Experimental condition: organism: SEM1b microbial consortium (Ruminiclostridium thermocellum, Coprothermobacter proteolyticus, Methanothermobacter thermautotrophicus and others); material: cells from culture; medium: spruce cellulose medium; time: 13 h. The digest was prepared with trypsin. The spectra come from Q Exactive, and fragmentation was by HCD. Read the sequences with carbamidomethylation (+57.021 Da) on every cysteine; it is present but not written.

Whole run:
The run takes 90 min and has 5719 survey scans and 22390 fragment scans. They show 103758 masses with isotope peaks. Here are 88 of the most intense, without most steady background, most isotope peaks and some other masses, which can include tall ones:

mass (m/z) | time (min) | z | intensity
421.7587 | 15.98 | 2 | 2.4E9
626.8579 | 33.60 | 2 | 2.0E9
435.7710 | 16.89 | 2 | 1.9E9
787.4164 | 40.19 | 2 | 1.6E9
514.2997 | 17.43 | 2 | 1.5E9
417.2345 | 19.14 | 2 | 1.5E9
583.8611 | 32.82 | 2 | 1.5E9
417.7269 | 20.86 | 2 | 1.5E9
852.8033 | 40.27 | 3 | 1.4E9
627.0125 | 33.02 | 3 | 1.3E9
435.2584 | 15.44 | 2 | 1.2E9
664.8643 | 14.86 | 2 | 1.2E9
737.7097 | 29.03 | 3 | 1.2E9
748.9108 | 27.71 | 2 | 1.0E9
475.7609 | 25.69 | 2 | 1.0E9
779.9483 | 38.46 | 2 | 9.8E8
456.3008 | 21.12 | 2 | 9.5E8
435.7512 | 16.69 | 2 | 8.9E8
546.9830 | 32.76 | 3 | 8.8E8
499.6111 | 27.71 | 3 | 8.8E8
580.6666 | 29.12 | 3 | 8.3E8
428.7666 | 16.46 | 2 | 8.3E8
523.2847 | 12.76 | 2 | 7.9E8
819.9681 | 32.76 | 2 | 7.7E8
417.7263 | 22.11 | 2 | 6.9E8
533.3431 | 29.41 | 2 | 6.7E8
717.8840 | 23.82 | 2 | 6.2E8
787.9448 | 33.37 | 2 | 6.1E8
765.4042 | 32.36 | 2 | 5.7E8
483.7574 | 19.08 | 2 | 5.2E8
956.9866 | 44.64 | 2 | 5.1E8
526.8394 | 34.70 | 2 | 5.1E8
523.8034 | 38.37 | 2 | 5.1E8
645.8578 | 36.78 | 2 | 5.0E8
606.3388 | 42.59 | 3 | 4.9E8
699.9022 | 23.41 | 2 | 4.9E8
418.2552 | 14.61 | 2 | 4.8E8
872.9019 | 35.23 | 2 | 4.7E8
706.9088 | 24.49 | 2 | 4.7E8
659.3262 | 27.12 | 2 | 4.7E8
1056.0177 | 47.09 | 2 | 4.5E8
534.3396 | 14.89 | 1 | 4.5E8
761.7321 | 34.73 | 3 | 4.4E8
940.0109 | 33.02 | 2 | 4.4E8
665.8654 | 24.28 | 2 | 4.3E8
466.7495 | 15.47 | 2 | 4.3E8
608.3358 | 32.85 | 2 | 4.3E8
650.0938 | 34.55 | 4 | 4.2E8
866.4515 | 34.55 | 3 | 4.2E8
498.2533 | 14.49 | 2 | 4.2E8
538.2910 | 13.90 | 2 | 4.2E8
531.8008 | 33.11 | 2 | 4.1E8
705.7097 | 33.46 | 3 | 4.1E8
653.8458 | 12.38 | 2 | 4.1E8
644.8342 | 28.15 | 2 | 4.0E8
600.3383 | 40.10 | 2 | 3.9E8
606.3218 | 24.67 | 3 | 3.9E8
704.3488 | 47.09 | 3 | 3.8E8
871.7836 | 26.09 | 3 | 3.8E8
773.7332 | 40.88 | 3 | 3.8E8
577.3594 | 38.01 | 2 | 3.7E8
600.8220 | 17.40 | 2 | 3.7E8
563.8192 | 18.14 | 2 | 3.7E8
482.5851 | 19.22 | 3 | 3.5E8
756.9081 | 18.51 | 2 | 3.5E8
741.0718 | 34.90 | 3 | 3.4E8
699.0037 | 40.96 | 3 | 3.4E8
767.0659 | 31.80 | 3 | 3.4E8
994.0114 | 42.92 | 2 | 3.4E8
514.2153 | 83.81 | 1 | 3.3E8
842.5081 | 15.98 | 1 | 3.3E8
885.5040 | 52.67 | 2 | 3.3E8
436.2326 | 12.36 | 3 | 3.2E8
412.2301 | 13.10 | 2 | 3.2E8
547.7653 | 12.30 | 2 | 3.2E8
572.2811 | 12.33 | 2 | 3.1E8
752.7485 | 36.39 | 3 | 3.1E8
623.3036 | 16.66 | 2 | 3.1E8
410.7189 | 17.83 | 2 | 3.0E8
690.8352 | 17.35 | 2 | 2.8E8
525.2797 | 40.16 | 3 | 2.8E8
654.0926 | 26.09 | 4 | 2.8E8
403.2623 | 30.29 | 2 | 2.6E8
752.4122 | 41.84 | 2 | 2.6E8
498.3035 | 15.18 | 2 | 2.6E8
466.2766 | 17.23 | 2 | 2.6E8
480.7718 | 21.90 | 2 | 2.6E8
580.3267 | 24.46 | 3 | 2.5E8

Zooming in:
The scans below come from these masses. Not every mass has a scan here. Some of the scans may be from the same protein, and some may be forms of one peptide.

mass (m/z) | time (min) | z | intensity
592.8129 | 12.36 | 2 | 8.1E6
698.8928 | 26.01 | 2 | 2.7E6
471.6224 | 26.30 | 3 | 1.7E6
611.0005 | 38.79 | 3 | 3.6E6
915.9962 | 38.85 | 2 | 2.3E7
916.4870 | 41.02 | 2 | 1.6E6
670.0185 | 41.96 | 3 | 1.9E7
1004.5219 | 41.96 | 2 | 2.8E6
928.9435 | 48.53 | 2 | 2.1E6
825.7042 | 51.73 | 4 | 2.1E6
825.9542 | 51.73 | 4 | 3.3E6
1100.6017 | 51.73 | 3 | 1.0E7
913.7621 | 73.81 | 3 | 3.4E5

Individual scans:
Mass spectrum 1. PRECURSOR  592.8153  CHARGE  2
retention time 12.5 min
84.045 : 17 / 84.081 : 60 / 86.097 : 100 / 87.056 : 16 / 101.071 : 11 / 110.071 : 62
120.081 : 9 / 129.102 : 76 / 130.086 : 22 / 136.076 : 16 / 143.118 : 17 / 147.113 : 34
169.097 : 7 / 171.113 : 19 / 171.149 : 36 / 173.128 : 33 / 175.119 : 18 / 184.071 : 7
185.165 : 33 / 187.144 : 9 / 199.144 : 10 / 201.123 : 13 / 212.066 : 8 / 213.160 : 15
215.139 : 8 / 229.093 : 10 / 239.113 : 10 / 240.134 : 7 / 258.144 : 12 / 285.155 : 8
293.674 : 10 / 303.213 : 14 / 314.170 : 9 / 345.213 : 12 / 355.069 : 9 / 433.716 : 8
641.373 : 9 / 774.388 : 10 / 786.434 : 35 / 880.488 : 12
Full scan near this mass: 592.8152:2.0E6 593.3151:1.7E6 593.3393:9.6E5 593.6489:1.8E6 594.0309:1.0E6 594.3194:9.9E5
Proposed sequence: VANNPSLENVK (90%)
Protein: Iron-containing alcohol dehydrogenase (Cthe_2579, A3DIK0, Acetivibrio thermocellus)
Peak identities: {"Imm-E-H2O": 84.045, "Imm-K-NH3": 84.081, "Imm-L/I": 86.097, "Imm-N": 87.056, "y1-H2O": 129.102, "y1-NH3": 130.086, "a2": 143.118, "y1": 147.113, "b2": 171.113, "b3": 285.155, "y7": 786.434}

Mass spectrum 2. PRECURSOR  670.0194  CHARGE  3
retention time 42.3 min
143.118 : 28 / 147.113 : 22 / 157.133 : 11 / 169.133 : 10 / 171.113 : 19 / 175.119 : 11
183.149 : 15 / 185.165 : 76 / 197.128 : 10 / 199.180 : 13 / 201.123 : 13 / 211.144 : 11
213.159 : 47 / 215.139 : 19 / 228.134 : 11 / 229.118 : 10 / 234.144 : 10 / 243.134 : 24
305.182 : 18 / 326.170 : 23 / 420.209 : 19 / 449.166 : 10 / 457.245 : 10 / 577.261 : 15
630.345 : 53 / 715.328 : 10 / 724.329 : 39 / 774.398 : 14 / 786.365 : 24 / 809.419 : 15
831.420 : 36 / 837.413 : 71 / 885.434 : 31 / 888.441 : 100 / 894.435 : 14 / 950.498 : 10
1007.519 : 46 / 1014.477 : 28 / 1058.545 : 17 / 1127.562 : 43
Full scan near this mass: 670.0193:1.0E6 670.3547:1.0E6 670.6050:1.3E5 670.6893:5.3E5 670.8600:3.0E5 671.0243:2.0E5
Proposed sequence: KFDADFIIGIGGGSPLDASK (99%)
Protein: Iron-containing alcohol dehydrogenase (Cthe_2579, A3DIK0, Acetivibrio thermocellus)
Peak identities: {"internal IG-CO": 143.118, "y1": 147.113, "internal IG": 171.113, "internal PL-CO": 183.149, "internal LD-CO": 201.123, "internal PL": 211.144, "internal GIG": 228.134, "internal LD": 229.118, "y2": 234.144, "y3": 305.182, "internal PLD": 326.170, "y4": 420.209, "internal FDAD": 449.166, "b5": 577.261, "y6": 630.345, "b6": 724.329, "y8": 774.398, "a7": 809.419, "y9": 831.420, "b7": 837.413, "y10": 888.441, "b8": 950.498, "b9": 1007.519, "y12": 1058.545}

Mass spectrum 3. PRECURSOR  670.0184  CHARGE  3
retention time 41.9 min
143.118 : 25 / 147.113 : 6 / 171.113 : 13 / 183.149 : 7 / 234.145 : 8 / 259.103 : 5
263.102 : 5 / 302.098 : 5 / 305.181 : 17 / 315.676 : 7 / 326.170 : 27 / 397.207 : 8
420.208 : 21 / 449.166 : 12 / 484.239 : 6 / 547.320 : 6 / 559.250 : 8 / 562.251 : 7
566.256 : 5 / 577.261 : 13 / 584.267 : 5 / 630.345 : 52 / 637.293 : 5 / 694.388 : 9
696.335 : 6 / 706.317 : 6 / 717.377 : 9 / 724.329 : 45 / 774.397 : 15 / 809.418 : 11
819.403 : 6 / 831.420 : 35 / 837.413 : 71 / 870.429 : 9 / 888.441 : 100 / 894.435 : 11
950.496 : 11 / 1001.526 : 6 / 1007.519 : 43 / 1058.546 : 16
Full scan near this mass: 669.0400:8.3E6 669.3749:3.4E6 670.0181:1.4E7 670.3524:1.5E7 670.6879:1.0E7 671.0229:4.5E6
Same precursor as scan 2 and at about the same time. Recurring here: scan 2's y2, y3, y4, y6, y8, y9, y10 and y12.
Proposed sequence: KFDADFIIGIGGGSPLDASK (99%)
Protein: Iron-containing alcohol dehydrogenase (Cthe_2579, A3DIK0, Acetivibrio thermocellus)
Peak identities: {"internal IG-CO": 143.118, "y1": 147.113, "internal IG": 171.113, "y2": 234.145, "internal GGGS": 259.103, "internal FD": 263.102, "internal DAD": 302.098, "y3": 305.181, "y6++": 315.676, "internal PLD": 326.170, "internal PLDA": 397.207, "y4": 420.208, "internal FDAD": 449.166, "internal PLDAS": 484.239, "b5-H2O": 559.250, "b5": 577.261, "y6": 630.345, "a6": 696.335, "b6-H2O": 706.317, "y7": 717.377, "b6": 724.329, "y8": 774.397, "a7": 809.418, "b7-H2O": 819.403, "y9": 831.420, "b7": 837.413, "y10-H2O": 870.429, "y10": 888.441, "b8": 950.496, "y11": 1001.526, "b9": 1007.519, "y12": 1058.546}

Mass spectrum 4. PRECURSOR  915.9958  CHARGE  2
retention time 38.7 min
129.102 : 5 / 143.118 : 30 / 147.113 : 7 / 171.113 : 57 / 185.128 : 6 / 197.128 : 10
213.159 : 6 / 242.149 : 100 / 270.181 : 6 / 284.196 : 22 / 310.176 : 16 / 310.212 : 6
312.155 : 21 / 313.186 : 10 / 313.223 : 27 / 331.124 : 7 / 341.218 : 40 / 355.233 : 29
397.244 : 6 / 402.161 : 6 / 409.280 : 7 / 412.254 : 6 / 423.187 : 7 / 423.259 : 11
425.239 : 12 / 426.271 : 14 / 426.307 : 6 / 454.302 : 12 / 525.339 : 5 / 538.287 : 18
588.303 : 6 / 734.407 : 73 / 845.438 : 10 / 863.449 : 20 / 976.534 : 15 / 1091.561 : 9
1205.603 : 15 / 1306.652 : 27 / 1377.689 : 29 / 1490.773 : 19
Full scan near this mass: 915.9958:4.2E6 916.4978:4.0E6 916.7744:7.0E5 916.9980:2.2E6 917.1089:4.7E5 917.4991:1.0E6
Proposed sequence: AVAVLATNDIEPVDLYK (99%)
Protein: Iron-containing alcohol dehydrogenase (Cthe_2579, A3DIK0, Acetivibrio thermocellus)
Peak identities: {"y1-H2O": 129.102, "a2": 143.118, "y1": 147.113, "b2": 171.113, "internal LA": 185.128, "internal PV": 197.128, "internal VL": 213.159, "b3": 242.149, "internal VAV": 270.181, "internal AVL": 284.196, "y2": 310.176, "internal PVD": 312.155, "a4": 313.223, "internal TND": 331.124, "b4": 341.218, "internal AVLA": 355.233, "internal ATND": 402.161, "y3": 423.259, "internal PVDL": 425.239, "a5": 426.307, "b5": 454.302, "b6": 525.339, "y4": 538.287, "internal PVDLY": 588.303, "y6": 734.407, "y7-H2O": 845.438, "y7": 863.449, "y8": 976.534, "y9": 1091.561, "y10": 1205.603, "y11": 1306.652, "y12": 1377.689, "y13": 1490.773}

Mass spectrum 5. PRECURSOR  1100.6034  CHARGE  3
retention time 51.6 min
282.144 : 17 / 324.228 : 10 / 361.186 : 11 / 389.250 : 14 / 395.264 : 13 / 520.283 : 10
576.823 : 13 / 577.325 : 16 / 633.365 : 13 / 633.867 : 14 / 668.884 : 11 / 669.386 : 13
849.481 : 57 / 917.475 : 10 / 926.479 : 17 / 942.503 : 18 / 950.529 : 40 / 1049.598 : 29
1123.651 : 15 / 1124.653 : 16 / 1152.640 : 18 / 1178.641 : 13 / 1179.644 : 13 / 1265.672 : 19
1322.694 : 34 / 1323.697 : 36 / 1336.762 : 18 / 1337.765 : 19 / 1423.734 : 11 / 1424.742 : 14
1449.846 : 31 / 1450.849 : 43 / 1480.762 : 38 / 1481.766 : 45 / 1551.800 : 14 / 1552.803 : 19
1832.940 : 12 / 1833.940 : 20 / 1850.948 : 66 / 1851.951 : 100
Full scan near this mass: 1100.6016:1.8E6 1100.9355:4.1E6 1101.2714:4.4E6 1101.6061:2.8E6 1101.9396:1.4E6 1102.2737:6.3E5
Proposed sequence: NVFENKPLPIIAIPTTAGTGSEVTPYSILTR (99%)
Protein: Iron-containing alcohol dehydrogenase (Cthe_2579, A3DIK0, Acetivibrio thermocellus)
Peak identities: {"internal LPI": 324.228, "b3": 361.186, "y3": 389.250, "internal PIIA": 395.264, "b9++": 520.283, "b10++": 576.823, "b10++ 13C": 577.325, "b11++": 633.365, "b11++ 13C": 633.867, "b12++": 668.884, "b12++ 13C": 669.386, "y7": 849.481, "b8": 942.503, "y8": 950.529, "y9": 1049.598, "b10": 1152.640, "y10": 1178.641, "y23++": 1179.644, "y11": 1265.672, "y12": 1322.694, "y12 13C": 1323.697, "b12": 1336.762, "b12 13C": 1337.765, "y13": 1423.734, "y13 13C": 1424.742, "b13": 1449.846, "b13 13C": 1450.849, "y14": 1480.762, "y14 13C": 1481.766, "y15": 1551.800, "y15 13C": 1552.803, "y18-H2O": 1832.940, "y18-H2O 13C": 1833.940, "y18": 1850.948, "y18 13C": 1851.951}

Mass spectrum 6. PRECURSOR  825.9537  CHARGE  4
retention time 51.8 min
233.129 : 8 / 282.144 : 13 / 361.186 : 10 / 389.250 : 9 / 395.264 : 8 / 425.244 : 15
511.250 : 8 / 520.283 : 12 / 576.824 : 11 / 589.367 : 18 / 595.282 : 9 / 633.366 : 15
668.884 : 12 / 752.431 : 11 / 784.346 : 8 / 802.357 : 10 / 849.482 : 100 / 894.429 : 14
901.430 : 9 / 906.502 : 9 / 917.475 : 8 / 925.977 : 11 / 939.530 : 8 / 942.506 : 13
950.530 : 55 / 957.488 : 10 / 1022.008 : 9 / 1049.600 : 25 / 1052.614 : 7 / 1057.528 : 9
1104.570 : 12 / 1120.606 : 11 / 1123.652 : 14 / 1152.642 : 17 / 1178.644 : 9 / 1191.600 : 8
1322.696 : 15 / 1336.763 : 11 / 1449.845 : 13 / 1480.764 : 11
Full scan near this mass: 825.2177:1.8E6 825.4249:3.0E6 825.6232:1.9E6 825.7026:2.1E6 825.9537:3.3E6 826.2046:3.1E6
Proposed sequence: NVFENKPLPIIAIPTTAGTGSEVTPYSILTR at M+1 (99%)
Protein: Iron-containing alcohol dehydrogenase (Cthe_2579, A3DIK0, Acetivibrio thermocellus)
Peak identities: {"b3": 361.186, "y3": 389.250, "internal PIIA": 395.264, "y7++": 425.244, "b9++": 520.283, "b10++": 576.824, "y5": 589.367, "b11++": 633.366, "b12++": 668.884, "y6": 752.431, "y7": 849.482, "y18++": 925.977, "b8": 942.506, "y8": 950.530, "y9": 1049.600, "b10": 1152.642, "y10": 1178.644, "y12": 1322.696, "b12": 1336.763, "b13": 1449.845, "y14": 1480.764}

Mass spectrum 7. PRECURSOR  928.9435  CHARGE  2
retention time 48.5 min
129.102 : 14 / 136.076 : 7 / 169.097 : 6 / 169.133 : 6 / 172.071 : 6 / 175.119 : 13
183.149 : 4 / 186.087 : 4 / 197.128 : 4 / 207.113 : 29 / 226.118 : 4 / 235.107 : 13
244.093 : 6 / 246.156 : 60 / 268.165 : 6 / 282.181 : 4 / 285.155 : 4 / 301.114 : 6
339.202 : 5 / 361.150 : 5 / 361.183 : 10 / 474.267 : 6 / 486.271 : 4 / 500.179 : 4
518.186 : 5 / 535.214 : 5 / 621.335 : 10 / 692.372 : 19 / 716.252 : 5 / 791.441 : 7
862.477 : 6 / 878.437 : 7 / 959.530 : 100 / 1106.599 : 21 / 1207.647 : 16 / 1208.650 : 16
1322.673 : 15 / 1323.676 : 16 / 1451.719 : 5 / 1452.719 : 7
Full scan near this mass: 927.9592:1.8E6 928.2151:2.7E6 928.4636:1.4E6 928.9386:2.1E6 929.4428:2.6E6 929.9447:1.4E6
Proposed sequence: SFGNEDTFPAVAFIDAR (99%)
Protein: Iron-containing alcohol dehydrogenase (Cthe_2579, A3DIK0, Acetivibrio thermocellus)
Peak identities: {"internal PA": 169.097, "internal GN": 172.071, "y1": 175.119, "a2": 207.113, "b2": 235.107, "internal NE": 244.093, "y2": 246.156, "internal PAV": 268.165, "internal GNE": 301.114, "internal PAVA": 339.202, "y3": 361.183, "y4": 474.267, "internal PAVAF": 486.271, "b5-NH3": 518.186, "b5": 535.214, "y5": 621.335, "y6": 692.372, "y7": 791.441, "y8": 862.477, "y9": 959.530, "y10": 1106.599, "y11": 1207.647, "y11 13C": 1208.650, "y12": 1322.673, "y12 13C": 1323.676, "y13": 1451.719, "y13 13C": 1452.719}

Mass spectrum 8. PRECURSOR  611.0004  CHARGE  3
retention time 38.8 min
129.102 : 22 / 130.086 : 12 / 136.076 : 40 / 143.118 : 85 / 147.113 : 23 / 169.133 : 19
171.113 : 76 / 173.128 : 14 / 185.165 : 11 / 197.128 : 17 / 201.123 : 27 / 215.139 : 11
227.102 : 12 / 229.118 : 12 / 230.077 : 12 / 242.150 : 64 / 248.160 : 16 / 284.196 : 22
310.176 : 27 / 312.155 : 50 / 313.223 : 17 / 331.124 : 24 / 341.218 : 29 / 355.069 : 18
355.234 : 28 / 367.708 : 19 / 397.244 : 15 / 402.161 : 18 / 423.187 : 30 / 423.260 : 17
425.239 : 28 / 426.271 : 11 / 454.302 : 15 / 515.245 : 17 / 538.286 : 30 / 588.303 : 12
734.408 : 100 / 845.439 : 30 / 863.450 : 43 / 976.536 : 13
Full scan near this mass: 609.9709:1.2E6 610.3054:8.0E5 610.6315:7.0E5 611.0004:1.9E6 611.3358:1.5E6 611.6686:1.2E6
The same neutral mass as scan 4, at another charge and at about the same time. Recurring here: that scan's b5, y1, y2, y3, y4, y6, y7 and y8.
Proposed sequence: AVAVLATNDIEPVDLYK (99%)
Protein: Iron-containing alcohol dehydrogenase (Cthe_2579, A3DIK0, Acetivibrio thermocellus)
Peak identities: {"y1-H2O": 129.102, "y1-NH3": 130.086, "Imm-Y": 136.076, "a2": 143.118, "y1": 147.113, "internal PV-CO": 169.133, "b2": 171.113, "internal PV": 197.128, "internal DI-CO": 201.123, "internal EP": 227.102, "internal DI": 229.118, "internal ND": 230.077, "b3": 242.150, "internal AVL": 284.196, "y2": 310.176, "internal PVD": 312.155, "a4": 313.223, "internal TND": 331.124, "b4": 341.218, "internal AVLA": 355.234, "y6++": 367.708, "internal ATND": 402.161, "y3": 423.260, "internal PVDL": 425.239, "b5": 454.302, "y4": 538.286, "internal PVDLY": 588.303, "y6": 734.408, "y7-H2O": 845.439, "y7": 863.450, "y8": 976.536}

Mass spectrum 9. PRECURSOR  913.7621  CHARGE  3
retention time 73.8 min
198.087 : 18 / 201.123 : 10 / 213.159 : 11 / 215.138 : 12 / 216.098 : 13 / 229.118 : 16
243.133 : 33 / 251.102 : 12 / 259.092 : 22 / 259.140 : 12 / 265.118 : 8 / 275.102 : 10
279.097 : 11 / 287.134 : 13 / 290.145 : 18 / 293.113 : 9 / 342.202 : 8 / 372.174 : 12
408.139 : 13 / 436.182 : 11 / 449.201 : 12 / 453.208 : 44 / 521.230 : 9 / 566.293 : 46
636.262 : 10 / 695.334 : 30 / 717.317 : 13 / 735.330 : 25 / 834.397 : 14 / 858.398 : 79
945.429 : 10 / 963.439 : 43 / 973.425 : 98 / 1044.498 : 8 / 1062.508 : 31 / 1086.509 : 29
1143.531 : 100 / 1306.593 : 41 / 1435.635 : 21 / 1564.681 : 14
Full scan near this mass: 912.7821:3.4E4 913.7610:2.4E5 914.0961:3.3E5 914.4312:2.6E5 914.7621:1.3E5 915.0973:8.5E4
Proposed sequence: ASGAFSDVVEVLEEYGIDYEIYDR (99%)
Protein: Iron-containing alcohol dehydrogenase (Cthe_2579, A3DIK0, Acetivibrio thermocellus)
Peak identities: {"b3-H2O": 198.087, "internal VE-CO": 201.123, "internal VL": 213.159, "internal LE-CO": 215.138, "b3": 216.098, "internal VE": 229.118, "internal LE": 243.133, "internal DY-CO": 251.102, "internal EE": 259.092, "a4": 259.140, "internal EY-CO": 265.118, "internal EY-H2O": 275.102, "internal DY": 279.097, "b4": 287.134, "y2": 290.145, "internal EY": 293.113, "internal EVL": 342.202, "internal LEE": 372.174, "internal DYE": 408.139, "y3-NH3": 436.182, "internal FSDV": 449.201, "y3": 453.208, "b6": 521.230, "y4": 566.293, "b7": 636.262, "y5": 695.334, "b8-H2O": 717.317, "b8": 735.330, "b9": 834.397, "y6": 858.398, "b10-H2O": 945.429, "b10": 963.439, "y7": 973.425, "b11-H2O": 1044.498, "b11": 1062.508, "y8": 1086.509, "y9": 1143.531, "y10": 1306.593, "y11": 1435.635, "y12": 1564.681}

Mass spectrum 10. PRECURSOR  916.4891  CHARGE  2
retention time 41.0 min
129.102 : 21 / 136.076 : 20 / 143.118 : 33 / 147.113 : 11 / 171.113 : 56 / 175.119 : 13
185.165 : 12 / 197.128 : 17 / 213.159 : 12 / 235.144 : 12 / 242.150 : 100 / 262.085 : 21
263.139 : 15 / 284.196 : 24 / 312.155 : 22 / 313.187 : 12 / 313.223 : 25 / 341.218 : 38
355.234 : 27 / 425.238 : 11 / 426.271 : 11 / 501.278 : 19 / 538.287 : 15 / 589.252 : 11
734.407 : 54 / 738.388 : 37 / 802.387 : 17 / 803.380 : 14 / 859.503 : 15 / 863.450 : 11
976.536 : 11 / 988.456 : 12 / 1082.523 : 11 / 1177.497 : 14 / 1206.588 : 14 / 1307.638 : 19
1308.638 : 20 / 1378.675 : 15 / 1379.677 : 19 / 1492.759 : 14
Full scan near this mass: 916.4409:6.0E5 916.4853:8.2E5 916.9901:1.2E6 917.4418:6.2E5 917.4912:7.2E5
Against scan 8, the neutral mass is about 0.98 Da heavier. Recurring here: that scan's b2, b3, b4, y1, y4, y6, y7 and y8.
Proposed sequence: AVAVLATN[+0.9840]DIEPVDLYK (95%)
Protein: Iron-containing alcohol dehydrogenase (Cthe_2579, A3DIK0, Acetivibrio thermocellus)
Peak identities: {"y1-H2O": 129.102, "Imm-Y": 136.076, "a2": 143.118, "y1": 147.113, "b2": 171.113, "internal VL-CO": 185.165, "internal PV": 197.128, "internal VL": 213.159, "b3": 242.150, "internal AVL": 284.196, "internal PVD": 312.155, "a4": 313.223, "b4": 341.218, "internal AVLA": 355.234, "internal PVDL": 425.238, "y4": 538.287, "y6": 734.407, "y7": 863.450, "y8": 976.536, "y10": 1206.588, "y11": 1307.638, "y11 13C": 1308.638, "y12": 1378.675, "y12 13C": 1379.677}

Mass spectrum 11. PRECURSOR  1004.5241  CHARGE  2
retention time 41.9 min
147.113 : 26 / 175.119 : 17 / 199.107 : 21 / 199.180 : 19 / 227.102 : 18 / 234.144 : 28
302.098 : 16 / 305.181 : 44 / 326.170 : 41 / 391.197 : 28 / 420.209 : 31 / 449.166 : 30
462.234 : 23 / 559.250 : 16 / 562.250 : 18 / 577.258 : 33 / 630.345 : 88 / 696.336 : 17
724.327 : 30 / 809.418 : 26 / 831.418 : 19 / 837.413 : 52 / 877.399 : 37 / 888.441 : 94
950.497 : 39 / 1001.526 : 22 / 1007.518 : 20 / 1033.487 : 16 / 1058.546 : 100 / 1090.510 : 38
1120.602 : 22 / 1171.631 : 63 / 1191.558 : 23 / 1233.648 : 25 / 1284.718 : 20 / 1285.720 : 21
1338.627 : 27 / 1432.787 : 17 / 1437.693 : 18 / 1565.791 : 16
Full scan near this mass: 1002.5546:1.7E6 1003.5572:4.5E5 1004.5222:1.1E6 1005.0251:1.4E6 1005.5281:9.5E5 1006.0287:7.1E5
The same neutral mass as scan 3, at another charge and at about the same time. Shared peaks include that scan's y2, y3, y4, y6, y9, y10, y11 and y12.
Proposed sequence: KFDADFIIGIGGGSPLDASK (99%)
Protein: Iron-containing alcohol dehydrogenase (Cthe_2579, A3DIK0, Acetivibrio thermocellus)
Peak identities: {"y1": 147.113, "y2": 234.144, "internal DAD": 302.098, "y3": 305.181, "internal PLD": 326.170, "b3": 391.197, "y4": 420.209, "internal FDAD": 449.166, "b4": 462.234, "b5-H2O": 559.250, "b5": 577.258, "y6": 630.345, "a6": 696.336, "b6": 724.327, "a7": 809.418, "y9": 831.418, "b7": 837.413, "y10": 888.441, "b8": 950.497, "y11": 1001.526, "b9": 1007.518, "y12": 1058.546, "b10": 1120.602, "y13": 1171.631, "y14": 1284.718, "y14 13C": 1285.720}

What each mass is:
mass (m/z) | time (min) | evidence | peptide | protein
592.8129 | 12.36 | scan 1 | VANNPSLENVK | Iron-containing alcohol dehydrogenase (A3DIK0)
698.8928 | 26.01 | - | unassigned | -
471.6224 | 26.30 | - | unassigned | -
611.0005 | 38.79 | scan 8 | AVAVLATNDIEPVDLYK | Iron-containing alcohol dehydrogenase (A3DIK0)
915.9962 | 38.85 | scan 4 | AVAVLATNDIEPVDLYK | Iron-containing alcohol dehydrogenase (A3DIK0)
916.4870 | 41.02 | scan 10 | AVAVLATN[+0.9840]DIEPVDLYK | Iron-containing alcohol dehydrogenase (A3DIK0)
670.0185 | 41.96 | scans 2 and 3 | KFDADFIIGIGGGSPLDASK | Iron-containing alcohol dehydrogenase (A3DIK0)
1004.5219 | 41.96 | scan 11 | KFDADFIIGIGGGSPLDASK | Iron-containing alcohol dehydrogenase (A3DIK0)
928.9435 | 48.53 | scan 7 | SFGNEDTFPAVAFIDAR | Iron-containing alcohol dehydrogenase (A3DIK0)
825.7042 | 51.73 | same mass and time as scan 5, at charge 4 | NVFENKPLPIIAIPTTAGTGSEVTPYSILTR | Iron-containing alcohol dehydrogenase (A3DIK0)
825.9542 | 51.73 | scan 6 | NVFENKPLPIIAIPTTAGTGSEVTPYSILTR at M+1 | Iron-containing alcohol dehydrogenase (A3DIK0)
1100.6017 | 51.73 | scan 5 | NVFENKPLPIIAIPTTAGTGSEVTPYSILTR | Iron-containing alcohol dehydrogenase (A3DIK0)
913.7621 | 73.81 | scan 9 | ASGAFSDVVEVLEEYGIDYEIYDR | Iron-containing alcohol dehydrogenase (A3DIK0)

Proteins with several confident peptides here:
- Scans 1, 2, 3, 4, 5, 6, 7, 8, 9, 10 and 11: 6 peptides of Iron-containing alcohol dehydrogenase (Cthe_2579, A3DIK0, Acetivibrio thermocellus). These scans cover residues 43-77, 85-152 and 160-176 of its 368 residues.